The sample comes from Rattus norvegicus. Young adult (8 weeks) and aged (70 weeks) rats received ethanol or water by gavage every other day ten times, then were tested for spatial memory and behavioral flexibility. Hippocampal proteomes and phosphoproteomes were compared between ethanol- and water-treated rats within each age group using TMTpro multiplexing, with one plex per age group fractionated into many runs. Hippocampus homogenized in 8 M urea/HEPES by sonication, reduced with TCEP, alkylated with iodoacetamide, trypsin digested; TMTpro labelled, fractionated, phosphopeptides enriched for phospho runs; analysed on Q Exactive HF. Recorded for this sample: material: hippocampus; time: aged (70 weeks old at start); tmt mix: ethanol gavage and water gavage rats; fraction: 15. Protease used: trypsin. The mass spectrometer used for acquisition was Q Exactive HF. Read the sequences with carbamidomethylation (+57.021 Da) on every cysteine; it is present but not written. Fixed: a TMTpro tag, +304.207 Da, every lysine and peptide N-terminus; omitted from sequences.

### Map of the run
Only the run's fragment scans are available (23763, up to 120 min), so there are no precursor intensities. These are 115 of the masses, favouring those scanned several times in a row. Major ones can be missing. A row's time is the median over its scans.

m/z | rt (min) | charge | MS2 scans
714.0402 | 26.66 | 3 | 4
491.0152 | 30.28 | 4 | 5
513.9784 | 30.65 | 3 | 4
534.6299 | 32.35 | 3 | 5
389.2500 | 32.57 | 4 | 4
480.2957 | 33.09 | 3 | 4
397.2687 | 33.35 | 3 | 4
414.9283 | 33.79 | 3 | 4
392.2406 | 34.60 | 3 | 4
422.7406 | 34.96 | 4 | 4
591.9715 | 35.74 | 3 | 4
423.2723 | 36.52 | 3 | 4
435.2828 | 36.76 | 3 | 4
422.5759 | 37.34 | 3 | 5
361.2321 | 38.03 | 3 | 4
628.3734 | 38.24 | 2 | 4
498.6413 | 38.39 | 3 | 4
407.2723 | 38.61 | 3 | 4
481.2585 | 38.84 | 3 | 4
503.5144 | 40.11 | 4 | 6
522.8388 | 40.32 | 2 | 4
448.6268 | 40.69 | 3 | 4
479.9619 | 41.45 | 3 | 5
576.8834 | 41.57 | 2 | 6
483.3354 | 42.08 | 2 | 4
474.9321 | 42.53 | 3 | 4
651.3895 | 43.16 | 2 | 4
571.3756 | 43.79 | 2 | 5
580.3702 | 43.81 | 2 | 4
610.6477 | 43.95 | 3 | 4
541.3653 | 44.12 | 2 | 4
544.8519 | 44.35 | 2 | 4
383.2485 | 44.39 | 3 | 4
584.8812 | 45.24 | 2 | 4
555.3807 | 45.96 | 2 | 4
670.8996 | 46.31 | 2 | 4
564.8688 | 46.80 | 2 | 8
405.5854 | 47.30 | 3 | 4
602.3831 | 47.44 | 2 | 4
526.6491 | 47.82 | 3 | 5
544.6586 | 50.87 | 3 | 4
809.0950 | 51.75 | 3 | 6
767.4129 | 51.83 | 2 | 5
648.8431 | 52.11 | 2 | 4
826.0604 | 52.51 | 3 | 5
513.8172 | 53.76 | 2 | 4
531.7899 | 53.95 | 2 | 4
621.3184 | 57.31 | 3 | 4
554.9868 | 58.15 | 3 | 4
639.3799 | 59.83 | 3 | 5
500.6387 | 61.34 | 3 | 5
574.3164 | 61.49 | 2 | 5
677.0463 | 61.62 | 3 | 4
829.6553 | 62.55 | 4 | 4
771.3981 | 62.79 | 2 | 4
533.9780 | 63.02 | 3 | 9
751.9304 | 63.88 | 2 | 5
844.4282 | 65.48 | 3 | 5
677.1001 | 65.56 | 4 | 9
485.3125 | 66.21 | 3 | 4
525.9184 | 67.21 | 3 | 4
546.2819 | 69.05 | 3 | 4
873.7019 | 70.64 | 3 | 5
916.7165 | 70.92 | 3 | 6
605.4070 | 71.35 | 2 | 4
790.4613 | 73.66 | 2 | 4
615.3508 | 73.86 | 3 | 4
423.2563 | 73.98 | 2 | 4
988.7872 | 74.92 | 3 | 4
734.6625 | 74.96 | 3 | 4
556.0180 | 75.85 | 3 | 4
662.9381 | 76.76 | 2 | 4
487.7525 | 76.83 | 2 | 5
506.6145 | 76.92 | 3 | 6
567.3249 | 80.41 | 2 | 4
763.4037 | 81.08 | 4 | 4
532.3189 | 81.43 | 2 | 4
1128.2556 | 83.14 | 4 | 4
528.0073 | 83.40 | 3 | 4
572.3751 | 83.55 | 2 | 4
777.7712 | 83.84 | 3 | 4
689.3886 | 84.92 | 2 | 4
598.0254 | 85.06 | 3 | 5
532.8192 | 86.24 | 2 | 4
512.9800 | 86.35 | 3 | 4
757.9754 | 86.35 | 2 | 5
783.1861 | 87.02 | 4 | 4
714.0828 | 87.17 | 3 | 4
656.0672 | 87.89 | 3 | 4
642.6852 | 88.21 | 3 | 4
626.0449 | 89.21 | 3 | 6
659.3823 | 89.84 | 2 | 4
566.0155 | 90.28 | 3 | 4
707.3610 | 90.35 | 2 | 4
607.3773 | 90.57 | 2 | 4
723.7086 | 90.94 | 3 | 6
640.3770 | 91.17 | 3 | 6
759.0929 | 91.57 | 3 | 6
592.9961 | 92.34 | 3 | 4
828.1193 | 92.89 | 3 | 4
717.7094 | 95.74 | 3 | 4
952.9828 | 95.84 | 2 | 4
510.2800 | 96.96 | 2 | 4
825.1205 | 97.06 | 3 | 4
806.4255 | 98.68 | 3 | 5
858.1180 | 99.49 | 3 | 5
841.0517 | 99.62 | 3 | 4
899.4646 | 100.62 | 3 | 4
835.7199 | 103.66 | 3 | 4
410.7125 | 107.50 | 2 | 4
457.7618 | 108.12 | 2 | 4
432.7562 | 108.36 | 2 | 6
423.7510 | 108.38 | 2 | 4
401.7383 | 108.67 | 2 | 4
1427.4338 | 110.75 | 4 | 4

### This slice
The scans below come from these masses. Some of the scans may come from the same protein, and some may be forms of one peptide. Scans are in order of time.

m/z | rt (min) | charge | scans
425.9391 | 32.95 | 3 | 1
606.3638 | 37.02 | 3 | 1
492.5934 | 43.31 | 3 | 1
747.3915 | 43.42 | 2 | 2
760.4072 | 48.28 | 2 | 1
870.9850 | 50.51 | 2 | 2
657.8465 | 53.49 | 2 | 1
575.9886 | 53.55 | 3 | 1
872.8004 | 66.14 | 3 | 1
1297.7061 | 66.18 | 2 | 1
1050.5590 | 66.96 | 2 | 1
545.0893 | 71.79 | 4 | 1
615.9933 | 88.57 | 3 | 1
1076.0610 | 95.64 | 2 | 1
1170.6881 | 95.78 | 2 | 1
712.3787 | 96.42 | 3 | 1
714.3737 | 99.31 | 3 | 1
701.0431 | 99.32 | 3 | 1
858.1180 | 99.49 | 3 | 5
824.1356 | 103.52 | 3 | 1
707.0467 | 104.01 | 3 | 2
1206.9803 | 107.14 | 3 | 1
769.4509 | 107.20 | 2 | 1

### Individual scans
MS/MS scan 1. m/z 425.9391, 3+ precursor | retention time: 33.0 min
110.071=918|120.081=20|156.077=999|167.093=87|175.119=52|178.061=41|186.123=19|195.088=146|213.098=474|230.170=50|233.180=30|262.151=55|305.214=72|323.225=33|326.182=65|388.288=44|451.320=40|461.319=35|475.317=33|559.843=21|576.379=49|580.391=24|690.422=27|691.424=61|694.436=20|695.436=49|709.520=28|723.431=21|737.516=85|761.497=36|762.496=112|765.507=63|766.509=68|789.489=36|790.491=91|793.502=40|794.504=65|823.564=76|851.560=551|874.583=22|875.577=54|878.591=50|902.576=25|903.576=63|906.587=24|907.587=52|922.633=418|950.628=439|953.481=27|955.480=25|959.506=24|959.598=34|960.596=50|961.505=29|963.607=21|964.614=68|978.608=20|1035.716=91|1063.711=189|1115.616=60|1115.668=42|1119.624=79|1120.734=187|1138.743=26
Peak assignments: no ion series assigned
Proposed peptides: unknown

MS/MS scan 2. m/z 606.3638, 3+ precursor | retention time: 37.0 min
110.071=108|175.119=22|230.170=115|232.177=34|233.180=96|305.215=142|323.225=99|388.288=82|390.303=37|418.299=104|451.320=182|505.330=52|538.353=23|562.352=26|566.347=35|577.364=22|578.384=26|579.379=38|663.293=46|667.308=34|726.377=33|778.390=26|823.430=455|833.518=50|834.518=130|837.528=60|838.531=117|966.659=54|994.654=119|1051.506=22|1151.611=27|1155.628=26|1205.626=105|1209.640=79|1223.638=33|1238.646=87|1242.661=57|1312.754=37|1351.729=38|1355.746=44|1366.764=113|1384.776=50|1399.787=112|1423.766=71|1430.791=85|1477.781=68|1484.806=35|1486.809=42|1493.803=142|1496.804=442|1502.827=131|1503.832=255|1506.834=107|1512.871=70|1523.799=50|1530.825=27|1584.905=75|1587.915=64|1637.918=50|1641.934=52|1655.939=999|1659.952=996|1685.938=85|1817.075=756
Peak assignments:
mz,ion
451.320,y1
566.347,y2
726.377,y3
823.430,y4
1312.754,y6
1399.787,y7
418.299,b1
505.330,b2
562.352,b3
994.654,b4
1366.764,b7
390.303,a1
966.659,a4
1817.075,precursor
305.215,whole tag
Proposed peptides:
* LSGKPCDK, 99%
Protein: Voltage-dependent P/Q-type calcium channel subunit alpha-1A (Cacna1a, P54282)

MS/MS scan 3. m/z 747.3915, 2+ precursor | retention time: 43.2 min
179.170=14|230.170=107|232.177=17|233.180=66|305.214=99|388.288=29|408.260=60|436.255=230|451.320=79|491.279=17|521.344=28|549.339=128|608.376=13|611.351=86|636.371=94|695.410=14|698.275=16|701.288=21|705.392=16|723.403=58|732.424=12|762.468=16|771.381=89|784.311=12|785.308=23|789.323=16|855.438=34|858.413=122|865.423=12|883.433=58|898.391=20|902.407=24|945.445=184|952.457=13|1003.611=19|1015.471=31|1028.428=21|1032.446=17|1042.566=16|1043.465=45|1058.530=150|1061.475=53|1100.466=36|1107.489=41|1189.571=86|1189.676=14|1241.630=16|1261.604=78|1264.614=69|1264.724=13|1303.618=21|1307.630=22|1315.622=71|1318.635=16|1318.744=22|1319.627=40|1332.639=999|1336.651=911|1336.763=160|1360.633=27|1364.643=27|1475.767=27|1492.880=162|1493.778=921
Peak assignments:
mz,ion
451.320,y1
611.351,y2
771.381,y3
858.413,y4
945.445,y5
1058.530,y6
436.255,b1
549.339,b2
636.371,b3
723.403,b4
883.433,b5
1043.465,b6
705.392,b4-H2O
865.423,b5-H2O
408.260,a1
521.344,a2
608.376,a3
695.410,a4
855.438,a5
1015.471,a6
1493.778,precursor
305.214,whole tag
Proposed peptides:
* MLSSCCK, 99%
Protein: Syntaxin-binding protein 1 (Stxbp1, P61765)

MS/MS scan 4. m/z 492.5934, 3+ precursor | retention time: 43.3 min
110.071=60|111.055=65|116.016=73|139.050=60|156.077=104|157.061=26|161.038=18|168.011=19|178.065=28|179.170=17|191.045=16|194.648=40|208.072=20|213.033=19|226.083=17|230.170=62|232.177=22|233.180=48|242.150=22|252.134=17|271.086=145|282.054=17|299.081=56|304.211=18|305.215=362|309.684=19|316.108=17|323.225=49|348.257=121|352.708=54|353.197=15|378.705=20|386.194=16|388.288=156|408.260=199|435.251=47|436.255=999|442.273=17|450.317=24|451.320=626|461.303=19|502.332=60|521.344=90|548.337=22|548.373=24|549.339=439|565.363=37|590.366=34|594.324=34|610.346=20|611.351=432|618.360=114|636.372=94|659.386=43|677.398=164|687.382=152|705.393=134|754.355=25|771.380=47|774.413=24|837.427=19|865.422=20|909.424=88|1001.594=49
Compared with scan 3, this peptide measures about 18.01 Da lighter. The peaks in common include scan 3's b1, b2, b3, y1, y2 and y3. Moved by the same mass: scan 3's b4 to 705.393, b5 to 865.422.
Peak assignments:
mz,ion
451.320,y1
611.351,y2
771.380,y3
386.194,y3^2+
436.255,b1
549.339,b2
636.372,b3
705.393,b4
865.422,b5
594.324,y2-NH3
754.355,y3-NH3
909.424,y5-H2O
618.360,b3-H2O
687.382,b4-H2O
408.260,a1
521.344,a2
677.398,a4
837.427,a5
139.050,int. SS(-h2o)-H2O
157.061,int. SS(-h2o)
305.215,whole tag
Proposed peptides:
* MLSS(-h2o)CCK, 70%
* MLS(-h2o)SCCK, 20%
Same sequence; the site is what is uncertain.
Protein: Syntaxin-binding protein 1 (Stxbp1, P61765)

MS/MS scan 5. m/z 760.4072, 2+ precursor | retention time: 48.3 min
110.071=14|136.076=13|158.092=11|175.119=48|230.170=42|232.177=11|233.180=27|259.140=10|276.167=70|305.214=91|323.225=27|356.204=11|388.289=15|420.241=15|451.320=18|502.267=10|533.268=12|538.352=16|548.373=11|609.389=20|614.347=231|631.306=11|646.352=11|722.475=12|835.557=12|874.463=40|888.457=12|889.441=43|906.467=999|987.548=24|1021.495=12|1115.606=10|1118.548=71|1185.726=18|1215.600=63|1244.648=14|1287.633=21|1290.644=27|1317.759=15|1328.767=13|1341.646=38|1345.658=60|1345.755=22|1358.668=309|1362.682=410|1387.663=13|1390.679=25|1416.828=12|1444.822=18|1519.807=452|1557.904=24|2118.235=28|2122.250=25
Peak assignments:
mz,ion
175.119,y1
276.167,y2
533.268,y4
646.352,y5
906.467,y7
1021.495,y8
1118.548,y9
614.347,b3
874.463,b5
987.548,b6
1115.606,b7
1244.648,b8
158.092,y1-NH3
259.140,y2-NH3
888.457,y7-H2O
889.441,y7-NH3
1519.807,precursor
502.267,int. PYLQ
631.306,int. PYLQE
136.076,immonium Y
305.214,whole tag
Proposed peptides:
* PPDPYLQETR, 99%
Protein: Proline-rich transmembrane protein 1 (Prrt1, Q6MG82)

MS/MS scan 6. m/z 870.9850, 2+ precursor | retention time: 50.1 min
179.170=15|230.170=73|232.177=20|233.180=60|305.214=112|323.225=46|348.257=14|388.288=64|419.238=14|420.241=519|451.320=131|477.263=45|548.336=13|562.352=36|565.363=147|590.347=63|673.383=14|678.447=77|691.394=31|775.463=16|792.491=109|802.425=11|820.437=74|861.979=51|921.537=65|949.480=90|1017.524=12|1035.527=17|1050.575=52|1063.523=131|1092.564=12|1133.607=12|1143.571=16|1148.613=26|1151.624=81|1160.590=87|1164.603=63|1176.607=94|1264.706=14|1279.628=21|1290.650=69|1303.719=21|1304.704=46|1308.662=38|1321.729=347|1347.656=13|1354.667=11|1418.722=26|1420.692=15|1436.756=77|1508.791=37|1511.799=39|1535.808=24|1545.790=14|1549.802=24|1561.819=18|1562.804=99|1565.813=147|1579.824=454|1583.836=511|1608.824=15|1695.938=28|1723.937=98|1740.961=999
Peak assignments:
mz,ion
451.320,y1
565.363,y2
678.447,y3
792.491,y4
921.537,y5
1050.575,y6
1151.624,y7
1264.706,y8
1321.729,y9
420.241,b1
477.263,b2
590.347,b3
691.394,b4
820.437,b5
949.480,b6
1063.523,b7
1176.607,b8
1290.650,b9
548.336,y2-NH3
775.463,y4-NH3
1133.607,y7-H2O
1303.719,y9-H2O
1304.704,y9-NH3
673.383,b4-H2O
802.425,b5-H2O
562.352,a3
1035.527,a7
1148.613,a8
861.979,precursor-H2O^2+
1740.961,precursor
305.214,whole tag
Proposed peptides:
* N(deam)GITEENLNK, 99%
Protein: Syntaxin-binding protein 1 (Stxbp1, P61765)

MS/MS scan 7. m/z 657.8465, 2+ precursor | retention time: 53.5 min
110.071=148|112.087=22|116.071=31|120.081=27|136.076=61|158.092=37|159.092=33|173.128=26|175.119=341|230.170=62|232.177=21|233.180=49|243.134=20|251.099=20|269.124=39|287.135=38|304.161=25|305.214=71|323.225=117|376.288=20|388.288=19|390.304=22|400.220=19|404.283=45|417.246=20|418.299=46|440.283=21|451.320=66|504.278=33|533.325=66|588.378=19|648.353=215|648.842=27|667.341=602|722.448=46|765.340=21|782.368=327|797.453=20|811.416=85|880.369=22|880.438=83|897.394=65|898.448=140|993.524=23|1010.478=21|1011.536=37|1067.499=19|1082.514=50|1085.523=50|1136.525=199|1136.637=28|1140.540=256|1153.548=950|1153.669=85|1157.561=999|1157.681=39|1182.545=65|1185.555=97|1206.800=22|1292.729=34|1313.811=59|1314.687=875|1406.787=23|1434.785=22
Peak assignments:
mz,ion
175.119,y1
304.161,y2
417.246,y3
504.278,y4
667.341,y5
782.368,y6
897.394,y7
418.299,b1
533.325,b2
648.353,b3
811.416,b4
898.448,b5
1011.536,b6
158.092,y1-NH3
287.135,y2-NH3
400.220,y3-NH3
765.340,y6-NH3
880.369,y7-NH3
880.438,b5-H2O
993.524,b6-H2O
390.304,a1
648.842,precursor-H2O^2+
1314.687,precursor
112.087,immonium R-NH3
136.076,immonium Y
305.214,whole tag
Proposed peptides:
* LDDYSLER, 99%
Protein: Voltage-dependent P/Q-type calcium channel subunit alpha-1A (Cacna1a, P54282)

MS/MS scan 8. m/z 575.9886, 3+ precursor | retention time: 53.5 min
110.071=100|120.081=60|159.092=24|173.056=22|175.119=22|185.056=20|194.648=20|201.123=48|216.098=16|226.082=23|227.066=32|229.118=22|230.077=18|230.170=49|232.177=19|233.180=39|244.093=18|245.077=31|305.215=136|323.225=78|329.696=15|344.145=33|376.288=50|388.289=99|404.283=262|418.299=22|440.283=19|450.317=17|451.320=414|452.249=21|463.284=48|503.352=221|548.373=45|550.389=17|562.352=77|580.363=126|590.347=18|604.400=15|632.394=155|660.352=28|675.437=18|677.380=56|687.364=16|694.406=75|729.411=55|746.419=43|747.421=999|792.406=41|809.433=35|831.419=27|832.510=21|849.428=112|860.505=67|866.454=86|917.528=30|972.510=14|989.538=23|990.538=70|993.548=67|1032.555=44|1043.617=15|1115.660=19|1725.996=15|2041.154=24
Peak assignments:
mz,ion
451.320,y1
580.363,y2
694.406,y3
809.433,y4
866.454,y5
404.283,b1
503.352,b2
632.394,b3
747.421,b4
860.505,b5
917.528,b6
1032.555,b7
562.352,y2-H2O
677.380,y3-NH3
792.406,y4-NH3
849.428,y5-NH3
729.411,b4-H2O
376.288,a1
604.400,a3
832.510,a5
173.056,int. GD
201.123,int. VE-CO
216.098,int. NE-CO
226.082,int. NE-H2O
227.066,int. ED-H2O
229.118,int. VE
230.077,int. DN
244.093,int. NE
245.077,int. ED
344.145,int. VED
305.215,whole tag
Proposed peptides:
* VVEDIGDNEK, 99%
Protein: Annexin (Anxa11, A0ABK0LL21)

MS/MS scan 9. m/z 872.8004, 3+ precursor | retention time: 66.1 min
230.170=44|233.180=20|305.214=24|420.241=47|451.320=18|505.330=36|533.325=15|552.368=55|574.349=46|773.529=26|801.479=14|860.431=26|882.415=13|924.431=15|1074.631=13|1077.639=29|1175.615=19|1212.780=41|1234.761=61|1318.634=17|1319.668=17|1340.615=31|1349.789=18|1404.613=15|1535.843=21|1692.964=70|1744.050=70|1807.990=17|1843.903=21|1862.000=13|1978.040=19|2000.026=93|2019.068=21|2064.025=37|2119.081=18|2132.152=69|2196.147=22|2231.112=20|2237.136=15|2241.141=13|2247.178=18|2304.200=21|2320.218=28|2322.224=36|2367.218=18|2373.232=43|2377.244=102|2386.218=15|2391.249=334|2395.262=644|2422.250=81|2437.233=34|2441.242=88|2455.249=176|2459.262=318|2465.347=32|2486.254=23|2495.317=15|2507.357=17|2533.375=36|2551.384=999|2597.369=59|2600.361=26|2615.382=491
Peak assignments:
mz,ion
451.320,y1
552.368,y2
1234.761,y5
1349.789,y6
1692.964,y9
1807.990,y10
420.241,b1
533.325,b2
924.431,b5
860.431,b5-CH4SO
1318.634,b9-CH4SO
505.330,a2
305.214,whole tag
Proposed peptides:
* DIM(ox)EDTIEDKLDTK, carrying a sodium ion in place of a proton (+21.982 Da) at an undetermined site, 40%
* none of these, 60%
Protein: Syntaxin-binding protein 1 (Stxbp1, P61765), if the peptide is right

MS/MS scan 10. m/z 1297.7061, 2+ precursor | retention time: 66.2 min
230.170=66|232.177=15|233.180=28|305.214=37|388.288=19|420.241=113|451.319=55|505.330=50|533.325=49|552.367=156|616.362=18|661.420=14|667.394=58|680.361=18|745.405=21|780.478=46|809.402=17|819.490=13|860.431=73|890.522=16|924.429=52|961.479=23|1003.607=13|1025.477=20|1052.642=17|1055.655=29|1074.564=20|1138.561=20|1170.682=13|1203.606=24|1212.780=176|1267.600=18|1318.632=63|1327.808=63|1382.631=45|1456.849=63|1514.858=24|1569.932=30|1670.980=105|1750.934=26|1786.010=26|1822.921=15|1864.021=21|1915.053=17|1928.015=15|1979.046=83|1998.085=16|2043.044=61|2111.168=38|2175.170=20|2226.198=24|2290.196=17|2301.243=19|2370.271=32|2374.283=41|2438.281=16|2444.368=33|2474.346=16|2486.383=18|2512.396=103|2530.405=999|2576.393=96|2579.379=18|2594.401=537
Peak assignments:
mz,ion
451.319,y1
552.367,y2
667.394,y3
780.478,y4
1212.780,y5
1327.808,y6
1456.849,y7
1569.932,y8
1670.980,y9
1786.010,y10
1915.053,y11
2175.170,y13
420.241,b1
533.325,b2
680.361,b3
809.402,b4
924.429,b5
1025.477,b6
1138.561,b7
1267.600,b8
1382.631,b9
1928.015,b11
2043.044,b12
1998.085,y12-CH4SO
2111.168,y13-CH4SO
616.362,b3-CH4SO
745.405,b4-CH4SO
860.431,b5-CH4SO
961.479,b6-CH4SO
1074.564,b7-CH4SO
1203.606,b8-CH4SO
1318.632,b9-CH4SO
1750.934,b10-CH4SO
1864.021,b11-CH4SO
1979.046,b12-CH4SO
505.330,a2
2594.401,precursor
661.420,int. DKL
305.214,whole tag
Proposed peptides:
* DIM(ox)EDTIEDKLDTK, 99%
Protein: Syntaxin-binding protein 1 (Stxbp1, P61765)

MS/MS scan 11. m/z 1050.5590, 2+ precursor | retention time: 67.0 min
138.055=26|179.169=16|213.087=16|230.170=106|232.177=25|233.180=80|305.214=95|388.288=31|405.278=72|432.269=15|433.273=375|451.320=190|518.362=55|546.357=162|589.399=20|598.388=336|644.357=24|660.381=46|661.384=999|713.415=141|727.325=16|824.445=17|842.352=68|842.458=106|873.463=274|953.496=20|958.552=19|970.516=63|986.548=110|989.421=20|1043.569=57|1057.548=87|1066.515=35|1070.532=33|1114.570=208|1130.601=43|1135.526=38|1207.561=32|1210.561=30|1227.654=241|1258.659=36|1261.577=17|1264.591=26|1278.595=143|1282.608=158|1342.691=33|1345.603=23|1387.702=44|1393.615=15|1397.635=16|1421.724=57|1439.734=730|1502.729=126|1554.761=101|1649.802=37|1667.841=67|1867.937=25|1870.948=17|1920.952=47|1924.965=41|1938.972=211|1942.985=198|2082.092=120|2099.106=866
Peak assignments:
mz,ion
451.320,y1
598.388,y2
713.415,y3
842.458,y4
970.516,y5
1057.548,y6
1114.570,y7
1227.654,y8
1342.691,y9
1439.734,y10
1554.761,y11
1667.841,y12
433.273,b1
546.357,b2
661.384,b3
873.463,b5
986.548,b6
1043.569,b7
1130.601,b8
1258.659,b9
1387.702,b10
1502.729,b11
1649.802,b12
824.445,y4-H2O
953.496,y5-NH3
1421.724,y10-H2O
644.357,b3-NH3
405.278,a1
518.362,a2
958.552,a6
213.087,int. DP
305.214,whole tag
Proposed peptides:
* QIDPDLGSQEDFK, 99%
Protein: Amino acid transporter heavy chain SLC3A2 (Slc3a2, Q794F9)

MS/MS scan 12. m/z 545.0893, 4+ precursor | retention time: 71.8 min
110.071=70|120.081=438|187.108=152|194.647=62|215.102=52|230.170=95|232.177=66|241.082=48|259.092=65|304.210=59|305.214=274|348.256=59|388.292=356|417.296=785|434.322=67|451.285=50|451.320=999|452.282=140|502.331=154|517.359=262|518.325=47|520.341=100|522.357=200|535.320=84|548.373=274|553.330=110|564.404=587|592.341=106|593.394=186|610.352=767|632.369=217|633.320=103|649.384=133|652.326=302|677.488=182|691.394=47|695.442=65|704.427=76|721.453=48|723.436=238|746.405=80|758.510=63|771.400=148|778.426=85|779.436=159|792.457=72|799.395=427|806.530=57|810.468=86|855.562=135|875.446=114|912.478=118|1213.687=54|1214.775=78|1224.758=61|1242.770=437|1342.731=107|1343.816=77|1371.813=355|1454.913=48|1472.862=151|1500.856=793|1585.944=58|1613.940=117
Peak assignments:
mz,ion
451.320,y1
564.404,y2
677.488,y3
806.530,y4
1454.913,y7
452.282,b1
553.330,b2
610.352,b3
723.436,b4
810.468,b5
1242.770,b6
1371.813,b7
1500.856,b8
1613.940,b9
535.320,b2-H2O
592.341,b3-H2O
792.457,b5-H2O
1224.758,b6-H2O
695.442,a4
1214.775,a6
1343.816,a7
1472.862,a8
1585.944,a9
241.082,int. EE-H2O
259.092,int. EE
502.331,int. SK-H2O
520.341,int. SK
649.384,int. SKE
691.394,int. KEE
778.426,int. SKEE
120.081,immonium F
305.214,whole tag
Proposed peptides:
* FTGLSKEELLK, 99%
Protein: Amino acid transporter heavy chain SLC3A2 (Slc3a2, Q794F9)
Likely also present: VNNFPPLPK (3+, m/z 545.34): b2 518.325, y2 548.373, b3 632.369, y4 758.510, b4 779.436, y5 855.562

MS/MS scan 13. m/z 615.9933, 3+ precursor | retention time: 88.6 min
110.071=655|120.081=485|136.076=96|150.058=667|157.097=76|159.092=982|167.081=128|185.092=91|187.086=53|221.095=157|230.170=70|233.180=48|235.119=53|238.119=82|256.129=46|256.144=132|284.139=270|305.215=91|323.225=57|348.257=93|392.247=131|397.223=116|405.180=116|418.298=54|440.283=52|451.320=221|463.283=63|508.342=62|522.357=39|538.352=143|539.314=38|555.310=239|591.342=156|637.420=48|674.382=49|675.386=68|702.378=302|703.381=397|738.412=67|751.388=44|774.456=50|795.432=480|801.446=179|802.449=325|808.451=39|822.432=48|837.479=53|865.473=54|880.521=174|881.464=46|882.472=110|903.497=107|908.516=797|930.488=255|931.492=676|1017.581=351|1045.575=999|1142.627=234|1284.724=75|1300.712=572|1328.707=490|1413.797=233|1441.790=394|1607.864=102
Peak assignments:
mz,ion
150.058,y1
221.095,y2
405.180,y4
392.247,b1
463.283,b2
591.342,b3
738.412,b4
795.432,b5
908.516,b6
1045.575,b7
1142.627,b8
1328.707,b9
1441.790,b10
1607.864,b12-H2O
880.521,a6
1017.581,a7
1300.712,a9
1413.797,a10
157.097,int. PS-CO
167.081,int. PS-H2O
185.092,int. PS
235.119,int. HP
238.119,int. PSA-H2O
256.129,int. PSA
256.144,int. PW-CO
284.139,int. PW
397.223,int. PWL
110.071,immonium H
120.081,immonium F
159.092,immonium W
305.215,whole tag
Proposed peptides:
* SAQFGLHPWLPSAM, 99%
Protein: NADH-ubiquinone oxidoreductase chain 5 (Mt-nd5, P11661)

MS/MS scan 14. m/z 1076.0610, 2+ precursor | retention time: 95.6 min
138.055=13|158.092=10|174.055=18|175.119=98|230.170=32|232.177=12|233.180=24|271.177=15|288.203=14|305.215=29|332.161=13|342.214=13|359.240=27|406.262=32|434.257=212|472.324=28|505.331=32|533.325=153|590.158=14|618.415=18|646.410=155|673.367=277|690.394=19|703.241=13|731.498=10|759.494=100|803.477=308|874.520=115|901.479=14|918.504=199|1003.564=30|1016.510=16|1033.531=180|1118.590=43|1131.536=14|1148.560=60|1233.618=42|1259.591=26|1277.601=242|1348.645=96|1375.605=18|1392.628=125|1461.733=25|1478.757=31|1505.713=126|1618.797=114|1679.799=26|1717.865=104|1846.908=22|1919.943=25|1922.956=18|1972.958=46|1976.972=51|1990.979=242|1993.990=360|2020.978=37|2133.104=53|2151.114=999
Peak assignments:
mz,ion
175.119,y1
288.203,y2
359.240,y3
472.324,y4
690.394,y5
803.477,y6
918.504,y7
1033.531,y8
1148.560,y9
1277.601,y10
1392.628,y11
1505.713,y12
1618.797,y13
1717.865,y14
434.257,b1
533.325,b2
646.410,b3
759.494,b4
874.520,b5
1003.564,b6
1118.590,b7
1233.618,b8
1348.645,b9
1461.733,b10
1679.799,b11
158.092,y1-NH3
271.177,y2-NH3
342.214,y3-NH3
673.367,y5-NH3
901.479,y7-NH3
1016.510,y8-NH3
1131.536,y9-NH3
1259.591,y10-H2O
1375.605,y11-NH3
406.262,a1
505.331,a2
618.415,a3
731.498,a4
2151.114,precursor
332.161,int. LW(diox)
305.215,whole tag
Proposed peptides:
* EVLLDEDDDLW(diox)IALR, 90%
Protein: Syntaxin-binding protein 1 (Stxbp1, P61765)

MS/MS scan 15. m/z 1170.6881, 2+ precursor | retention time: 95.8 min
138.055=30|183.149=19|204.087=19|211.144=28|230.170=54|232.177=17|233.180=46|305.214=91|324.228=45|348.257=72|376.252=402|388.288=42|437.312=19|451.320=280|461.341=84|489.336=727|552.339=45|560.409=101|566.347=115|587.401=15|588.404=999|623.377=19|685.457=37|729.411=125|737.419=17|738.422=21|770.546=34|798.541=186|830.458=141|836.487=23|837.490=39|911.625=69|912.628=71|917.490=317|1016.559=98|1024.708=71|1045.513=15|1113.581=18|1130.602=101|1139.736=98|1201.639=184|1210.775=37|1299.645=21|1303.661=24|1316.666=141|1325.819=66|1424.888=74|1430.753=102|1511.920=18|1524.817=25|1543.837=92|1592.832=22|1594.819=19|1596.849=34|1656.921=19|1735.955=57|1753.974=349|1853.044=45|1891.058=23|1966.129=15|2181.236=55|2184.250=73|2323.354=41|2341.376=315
Peak assignments:
mz,ion
451.320,y1
566.347,y2
729.411,y3
830.458,y4
917.490,y5
1016.559,y6
1130.602,y7
1201.639,y8
1316.666,y9
376.252,b1
489.336,b2
588.404,b3
685.457,b4
798.541,b5
911.625,b6
1024.708,b7
1139.736,b8
1210.775,b9
1113.581,y7-NH3
1299.645,y9-NH3
1524.817,y11-H2O
1735.955,y13-NH3
348.257,a1
461.341,a2
560.409,a3
770.546,a5
183.149,int. PI-CO
211.144,int. PI
324.228,int. PIL
437.312,int. PILL
552.339,int. PILLD
623.377,int. PILLDA
305.214,whole tag
912.628,b6 13C
Proposed peptides:
* AIVPILLDANVSTYDK, 99%
Protein: Syntaxin-binding protein 1 (Stxbp1, P61765)

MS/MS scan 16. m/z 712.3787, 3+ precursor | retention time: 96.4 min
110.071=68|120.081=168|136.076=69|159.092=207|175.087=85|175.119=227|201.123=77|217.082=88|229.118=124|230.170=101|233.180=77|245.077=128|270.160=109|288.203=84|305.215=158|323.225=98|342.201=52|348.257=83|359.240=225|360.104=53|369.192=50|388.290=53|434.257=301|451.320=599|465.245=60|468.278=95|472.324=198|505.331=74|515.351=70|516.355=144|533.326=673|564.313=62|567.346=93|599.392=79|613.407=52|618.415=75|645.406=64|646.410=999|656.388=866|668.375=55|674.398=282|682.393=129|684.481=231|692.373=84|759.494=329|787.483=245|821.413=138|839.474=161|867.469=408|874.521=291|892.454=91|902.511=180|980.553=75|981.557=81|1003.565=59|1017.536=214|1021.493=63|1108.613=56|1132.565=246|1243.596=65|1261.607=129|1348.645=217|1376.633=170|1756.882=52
Relative to scan 14, the neutral mass is about 15.99 Da lighter. Recurring here: scan 14's b4, b5, b6, b9, y1, y2, y3 and y4. Shifted by that mass: that scan's y5 to 674.398, y6 to 787.483, y7 to 902.511, y8 to 1017.536, y9 to 1132.565.
Peak assignments:
mz,ion
175.119,y1
288.203,y2
359.240,y3
472.324,y4
674.398,y5
787.483,y6
902.511,y7
1017.536,y8
1132.565,y9
1261.607,y10
1376.633,y11
434.257,b1
533.326,b2
646.410,b3
759.494,b4
874.521,b5
1003.565,b6
1348.645,b9
1243.596,y10-H2O
505.331,a2
618.415,a3
201.123,int. LD-CO
217.082,int. DE-CO
229.118,int. LD
245.077,int. DE
342.201,int. LLD
360.104,int. DED
159.092,immonium W
305.215,whole tag
Proposed peptides:
* EVLLDEDDDLW(ox)IALR, 90%
Protein: Syntaxin-binding protein 1 (Stxbp1, P61765)

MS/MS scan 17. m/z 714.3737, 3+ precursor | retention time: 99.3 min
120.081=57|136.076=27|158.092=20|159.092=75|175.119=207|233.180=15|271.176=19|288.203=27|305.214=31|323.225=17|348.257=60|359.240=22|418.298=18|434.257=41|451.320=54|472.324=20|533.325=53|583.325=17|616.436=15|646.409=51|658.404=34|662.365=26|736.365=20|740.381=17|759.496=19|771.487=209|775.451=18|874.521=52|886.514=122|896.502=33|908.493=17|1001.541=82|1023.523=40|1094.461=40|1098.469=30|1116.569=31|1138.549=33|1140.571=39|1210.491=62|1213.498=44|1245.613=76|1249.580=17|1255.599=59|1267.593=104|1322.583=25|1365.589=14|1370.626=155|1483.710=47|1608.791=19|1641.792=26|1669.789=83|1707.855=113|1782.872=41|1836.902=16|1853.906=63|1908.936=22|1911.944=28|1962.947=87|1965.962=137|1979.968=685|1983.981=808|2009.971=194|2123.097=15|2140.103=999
Relative to scan 16, this peptide measures about 5.99 Da heavier. Shared peaks include that scan's b2, b3, b4, b5, y1, y2, y3 and y4. Shifted by that mass: that scan's y9 to 1138.549, y10 to 1267.593.
Peak assignments:
mz,ion
175.119,y1
288.203,y2
359.240,y3
472.324,y4
658.404,y5
771.487,y6
886.514,y7
1001.541,y8
1138.549,y9
1267.593,y10
1608.791,y13
1707.855,y14
434.257,b1
533.325,b2
646.409,b3
759.496,b4
874.521,b5
1140.571,b7
1255.599,b8
1370.626,b9
1483.710,b10
1669.789,b11
1782.872,b12
1853.906,b13
158.092,y1-NH3
271.176,y2-NH3
1249.580,y10-H2O
1365.589,y11-NH3
1641.792,a11
159.092,immonium W
305.214,whole tag
Proposed peptides:
* EVLLDEDDDLWIALR with a sodium ion in place of a proton (+21.982 Da); the site is not settled, 90%
Protein: Syntaxin-binding protein 1 (Stxbp1, P61765)

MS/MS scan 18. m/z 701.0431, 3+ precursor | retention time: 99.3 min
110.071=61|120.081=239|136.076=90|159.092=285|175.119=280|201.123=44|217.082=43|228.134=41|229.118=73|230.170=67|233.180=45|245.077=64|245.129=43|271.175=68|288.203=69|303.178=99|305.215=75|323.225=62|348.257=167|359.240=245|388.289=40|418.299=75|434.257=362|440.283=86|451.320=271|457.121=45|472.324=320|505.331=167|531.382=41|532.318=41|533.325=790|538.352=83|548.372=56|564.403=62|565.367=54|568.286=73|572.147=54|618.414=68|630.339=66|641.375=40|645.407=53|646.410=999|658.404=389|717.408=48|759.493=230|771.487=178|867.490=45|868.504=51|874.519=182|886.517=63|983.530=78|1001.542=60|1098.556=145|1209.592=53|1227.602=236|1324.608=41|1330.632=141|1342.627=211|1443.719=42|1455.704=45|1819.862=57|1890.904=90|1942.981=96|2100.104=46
Relative to scan 16, the neutral mass is about 34.01 Da lighter. Shared peaks include that scan's b2, b3, b4, b5, y1, y2, y3 and y4. Shifted by that mass: scan 16's y9 to 1098.556, y10 to 1227.602, y11 to 1342.627.
Peak assignments:
mz,ion
175.119,y1
288.203,y2
359.240,y3
472.324,y4
658.404,y5
771.487,y6
886.517,y7
1001.542,y8
1098.556,y9
1227.602,y10
1342.627,y11
1455.704,y12
434.257,b1
533.325,b2
646.410,b3
759.493,b4
874.519,b5
1330.632,b9
1443.719,b10
271.175,y2-NH3
641.375,y5-NH3
868.504,y7-H2O
983.530,y8-H2O
1209.592,y10-H2O
1324.608,y11-H2O
505.331,a2
618.414,a3
201.123,int. LD-CO
217.082,int. DE-CO
229.118,int. LD
245.077,int. DE
457.121,int. DED(-h2o)D
159.092,immonium W
305.215,whole tag
Proposed peptides:
* EVLLDED(-h2o)DDLWIALR, 60%
* EVLLDEDD(-h2o)DLWIALR, 15%
* EVLLDE(-h2o)DDDLWIALR, 5%
* EVLLDEDDD(-h2o)LWIALR, 5%
Same sequence; the site is what is uncertain.
Protein: Syntaxin-binding protein 1 (Stxbp1, P61765)

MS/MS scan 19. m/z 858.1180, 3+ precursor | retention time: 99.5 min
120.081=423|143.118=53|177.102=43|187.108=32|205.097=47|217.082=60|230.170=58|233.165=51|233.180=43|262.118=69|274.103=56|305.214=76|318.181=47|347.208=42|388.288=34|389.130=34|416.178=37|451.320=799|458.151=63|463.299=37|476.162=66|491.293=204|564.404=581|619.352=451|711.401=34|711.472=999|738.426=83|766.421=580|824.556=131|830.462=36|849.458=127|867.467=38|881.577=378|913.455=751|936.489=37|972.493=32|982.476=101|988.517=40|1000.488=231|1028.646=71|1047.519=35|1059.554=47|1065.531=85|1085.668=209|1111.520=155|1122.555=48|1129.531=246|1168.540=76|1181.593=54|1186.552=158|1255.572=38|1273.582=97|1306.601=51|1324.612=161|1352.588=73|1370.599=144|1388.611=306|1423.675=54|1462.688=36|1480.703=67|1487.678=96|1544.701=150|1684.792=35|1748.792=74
Peak assignments:
mz,ion
451.320,y1
564.404,y2
711.472,y3
824.556,y4
881.577,y5
1028.646,y6
1085.668,y7
491.293,b1
619.352,b2
766.421,b3
913.455,b4
1000.488,b5
1129.531,b6
1186.552,b7
1273.582,b8
1388.611,b9
1487.678,b10
1544.701,b11
1748.792,b13
849.458,b4-CH4SO
936.489,b5-CH4SO
982.476,b5-H2O
1065.531,b6-CH4SO
1111.520,b6-H2O
1122.555,b7-CH4SO
1168.540,b7-H2O
1255.572,b8-H2O
1324.612,b9-CH4SO
1370.599,b9-H2O
1423.675,b10-CH4SO
1480.703,b11-CH4SO
1684.792,b13-CH4SO
463.299,a1
738.426,a3
972.493,a5
177.102,int. GF-CO
205.097,int. GF
217.082,int. SE
262.118,int. GFG
274.103,int. SEG
318.181,int. FGI
389.130,int. EGSD
120.081,immonium F
305.214,whole tag
Proposed peptides:
* WQFM(ox)SEGSDVGFGIFLK, 99%
Protein: SEC14-like protein 2 (Sec14l2, Q99MS0)

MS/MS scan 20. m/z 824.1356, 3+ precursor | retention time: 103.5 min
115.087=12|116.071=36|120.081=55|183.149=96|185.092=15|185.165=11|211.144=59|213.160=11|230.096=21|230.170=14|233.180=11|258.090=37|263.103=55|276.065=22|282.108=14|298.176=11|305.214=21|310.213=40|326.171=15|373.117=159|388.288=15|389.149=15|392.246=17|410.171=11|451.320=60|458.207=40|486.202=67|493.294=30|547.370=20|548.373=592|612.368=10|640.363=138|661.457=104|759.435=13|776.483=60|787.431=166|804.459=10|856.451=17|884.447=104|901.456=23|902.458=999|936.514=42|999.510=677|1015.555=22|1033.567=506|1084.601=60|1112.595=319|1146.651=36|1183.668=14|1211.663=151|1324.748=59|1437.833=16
Peak assignments:
mz,ion
451.320,y1
548.373,y2
661.457,y3
776.483,y4
936.514,y5
1033.567,y6
1146.651,y7
392.246,b1
493.294,b2
640.363,b3
787.431,b4
902.458,b5
999.510,b6
1112.595,b7
1211.663,b8
1324.748,b9
1437.833,b10
1015.555,y6-H2O
884.447,b5-H2O
612.368,a3
759.435,a4
1084.601,a7
1183.668,a8
183.149,int. PI-CO
185.165,int. IV-CO
211.144,int. PI
213.160,int. IV
230.096,int. PC-CO
258.090,int. PC
263.103,int. FD
276.065,int. CD
310.213,int. PIV
326.171,int. DPI
373.117,int. PCD
389.149,int. CDL
410.171,int. FFD
486.202,int. LPCD
120.081,immonium F
305.214,whole tag
Proposed peptides:
* STFFDPIVLLPCDLPK, 99%
Protein: 1-acylglycerol-3-phosphate O-acyltransferase 7 (Lysophosphatidic acid acyltransferase, eta) (Predicted) (Lpcat4, A6HP43)

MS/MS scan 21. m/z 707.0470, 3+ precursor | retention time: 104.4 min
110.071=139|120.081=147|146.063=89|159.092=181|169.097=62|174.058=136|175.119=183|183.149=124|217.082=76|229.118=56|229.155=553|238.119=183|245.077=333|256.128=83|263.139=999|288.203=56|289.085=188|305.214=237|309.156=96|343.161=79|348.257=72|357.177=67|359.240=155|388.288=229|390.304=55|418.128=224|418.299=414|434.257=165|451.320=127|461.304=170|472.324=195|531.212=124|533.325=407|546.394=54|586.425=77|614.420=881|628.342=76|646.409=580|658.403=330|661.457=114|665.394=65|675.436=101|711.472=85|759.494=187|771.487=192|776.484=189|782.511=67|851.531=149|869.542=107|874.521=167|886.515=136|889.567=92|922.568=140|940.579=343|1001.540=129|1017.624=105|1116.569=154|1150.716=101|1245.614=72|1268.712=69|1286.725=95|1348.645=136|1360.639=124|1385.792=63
Against scan 16, this peptide measures about 16.00 Da lighter. Recurring here: scan 16's b3, b4, b5, b9, y1, y2, y3 and y4. Moved by the same mass: scan 16's y5 to 658.403, y6 to 771.487, y7 to 886.515, y8 to 1001.540, y9 to 1116.569.
Peak assignments:
mz,ion
175.119,y1
288.203,y2
359.240,y3
472.324,y4
658.403,y5
771.487,y6
886.515,y7
1001.540,y8
1116.569,y9
1245.614,y10
1360.639,y11
434.257,b1
533.325,b2
646.409,b3
759.494,b4
874.521,b5
1348.645,b9
159.092,immonium W
305.214,whole tag
Proposed peptides:
* EVLLDEDDDLWIALR, 99%
Protein: Syntaxin-binding protein 1 (Stxbp1, P61765)

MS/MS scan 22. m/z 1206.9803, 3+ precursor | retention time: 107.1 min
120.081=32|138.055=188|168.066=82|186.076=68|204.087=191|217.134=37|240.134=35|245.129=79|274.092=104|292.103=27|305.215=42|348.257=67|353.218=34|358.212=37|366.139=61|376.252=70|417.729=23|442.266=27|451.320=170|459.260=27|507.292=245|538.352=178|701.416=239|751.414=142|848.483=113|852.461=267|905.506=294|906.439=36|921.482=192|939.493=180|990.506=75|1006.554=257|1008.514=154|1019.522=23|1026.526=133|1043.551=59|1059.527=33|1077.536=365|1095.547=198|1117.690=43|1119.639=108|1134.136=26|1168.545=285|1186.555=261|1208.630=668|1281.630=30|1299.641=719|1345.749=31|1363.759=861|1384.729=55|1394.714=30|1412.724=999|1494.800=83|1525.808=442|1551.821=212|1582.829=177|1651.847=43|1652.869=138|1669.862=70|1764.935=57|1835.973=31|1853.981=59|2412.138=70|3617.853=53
Peak assignments:
mz,ion
451.320,y1
538.352,y2
701.416,y3
848.483,y4
905.506,y5
1006.554,y6
1119.639,y7
1363.759,y9
1494.800,y10
1551.821,y11
1652.869,y12
376.252,b1
507.292,b2
751.414,b4
852.461,b5
939.493,b6
1026.526,b7
1186.555,b8
1299.641,b9
1412.724,b10
1525.808,b11
1582.829,b12
1669.862,b13
1853.981,b15
1345.749,y9-H2O
921.482,b6-H2O
1008.514,b7-H2O
1168.545,b8-H2O
1281.630,b9-H2O
1394.714,b10-H2O
1651.847,b13-H2O
1764.935,b14-H2O
1835.973,b15-H2O
348.257,a1
1384.729,a10
217.134,int. PF-CO
245.129,int. PF
358.212,int. PFL
459.260,int. PFLT
120.081,immonium F
305.215,whole tag
Proposed peptides:
* AMPFTSSCLIIGSLALTGMPFLTGFYSK, 99%
Protein: NADH-ubiquinone oxidoreductase chain 5 (Mt-nd5, P11661)

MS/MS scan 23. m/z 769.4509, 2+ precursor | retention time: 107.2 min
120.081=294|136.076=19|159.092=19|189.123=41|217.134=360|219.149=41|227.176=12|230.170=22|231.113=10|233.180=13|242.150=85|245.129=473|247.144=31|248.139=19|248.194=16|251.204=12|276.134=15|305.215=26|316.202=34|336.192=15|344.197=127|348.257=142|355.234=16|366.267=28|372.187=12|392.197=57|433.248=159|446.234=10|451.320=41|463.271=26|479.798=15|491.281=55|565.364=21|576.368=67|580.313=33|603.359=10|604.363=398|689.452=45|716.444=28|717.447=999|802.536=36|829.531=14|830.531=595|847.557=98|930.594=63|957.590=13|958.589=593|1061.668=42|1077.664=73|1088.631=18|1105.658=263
Peak assignments:
mz,ion
189.123,y2
336.192,y3
433.248,y4
580.313,y5
491.281,b2
604.363,b3
717.447,b4
830.531,b5
958.589,b6
1105.658,b7
1088.631,b7-NH3
576.368,a3
689.452,a4
802.536,a5
930.594,a6
1077.664,a7
217.134,int. FP-CO
219.149,int. FV-CO
227.176,int. LL
242.150,int. LQ
245.129,int. FP
247.144,int. FV
248.139,int. QF-CO
276.134,int. QF
344.197,int. PFV
355.234,int. LLQ
392.197,int. FPF
120.081,immonium F
305.215,whole tag
Proposed peptides:
* EGLLLQFPFVA, 99%
Protein: Amino acid transporter heavy chain SLC3A2 (Slc3a2, Q794F9)

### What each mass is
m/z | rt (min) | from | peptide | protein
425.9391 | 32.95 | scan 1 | not assigned | -
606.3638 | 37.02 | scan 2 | LSGKPCDK | Cacna1a
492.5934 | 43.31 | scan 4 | MLSS(-h2o)CCK (site uncertain) | Stxbp1
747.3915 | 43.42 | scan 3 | MLSSCCK | Stxbp1
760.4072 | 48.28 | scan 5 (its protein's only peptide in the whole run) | PPDPYLQETR | Prrt1 (rests on one peptide)
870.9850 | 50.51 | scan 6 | N(deam)GITEENLNK | Stxbp1
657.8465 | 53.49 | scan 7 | LDDYSLER | Cacna1a
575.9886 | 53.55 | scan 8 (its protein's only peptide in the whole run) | VVEDIGDNEK | Anxa11 (rests on one peptide)
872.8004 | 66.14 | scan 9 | DIM(ox)EDTIEDKLDTK with a sodium ion in place of a proton (+21.982 Da); the site is not settled (only a guess) | Stxbp1, if the peptide is right
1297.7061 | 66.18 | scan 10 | DIM(ox)EDTIEDKLDTK | Stxbp1
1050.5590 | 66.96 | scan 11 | QIDPDLGSQEDFK | Slc3a2
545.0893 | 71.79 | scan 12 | FTGLSKEELLK | Slc3a2
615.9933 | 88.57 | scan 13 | SAQFGLHPWLPSAM | Mt-nd5
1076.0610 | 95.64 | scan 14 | EVLLDEDDDLW(diox)IALR | Stxbp1
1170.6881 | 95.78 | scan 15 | AIVPILLDANVSTYDK | Stxbp1
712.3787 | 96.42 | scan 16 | EVLLDEDDDLW(ox)IALR | Stxbp1
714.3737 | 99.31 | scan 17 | EVLLDEDDDLWIALR + a sodium ion in place of a proton (+21.982 Da) (site open) | Stxbp1
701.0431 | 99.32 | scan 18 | EVLLDED(-h2o)DDLWIALR (site uncertain) | Stxbp1
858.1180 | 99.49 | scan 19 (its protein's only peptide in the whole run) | WQFM(ox)SEGSDVGFGIFLK | Sec14l2 (rests on one peptide)
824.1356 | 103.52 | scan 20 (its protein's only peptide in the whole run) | STFFDPIVLLPCDLPK | Lpcat4 (rests on one peptide)
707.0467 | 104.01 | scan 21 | EVLLDEDDDLWIALR | Stxbp1
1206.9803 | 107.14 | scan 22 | AMPFTSSCLIIGSLALTGMPFLTGFYSK | Mt-nd5
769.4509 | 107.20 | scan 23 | EGLLLQFPFVA | Slc3a2

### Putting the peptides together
- Scans 2 and 7: 2 peptides of Voltage-dependent P/Q-type calcium channel subunit alpha-1A (Cacna1a, P54282). These scans cover residues 1717-1724 and 2087-2094 of its 2212 residues.
- Scans 3, 4, 6, 10, 14, 15, 16, 17, 18 and 21: 5 peptides of Syntaxin-binding protein 1 (Stxbp1, P61765). These scans cover residues 40-46, 278-292, 389-404, 416-425 and 484-497 of its 594 residues. Scan 9 may belong here too.
- Scans 11, 12 and 23: 3 peptides of Amino acid transporter heavy chain SLC3A2 (Slc3a2, Q794F9). These scans cover residues 54-64, 172-184 and 517-527 of its 527 residues.
- Scans 13 and 22: 2 peptides of NADH-ubiquinone oxidoreductase chain 5 (Mt-nd5, P11661). These scans cover residues 223-236 and 364-391 of its 609 residues.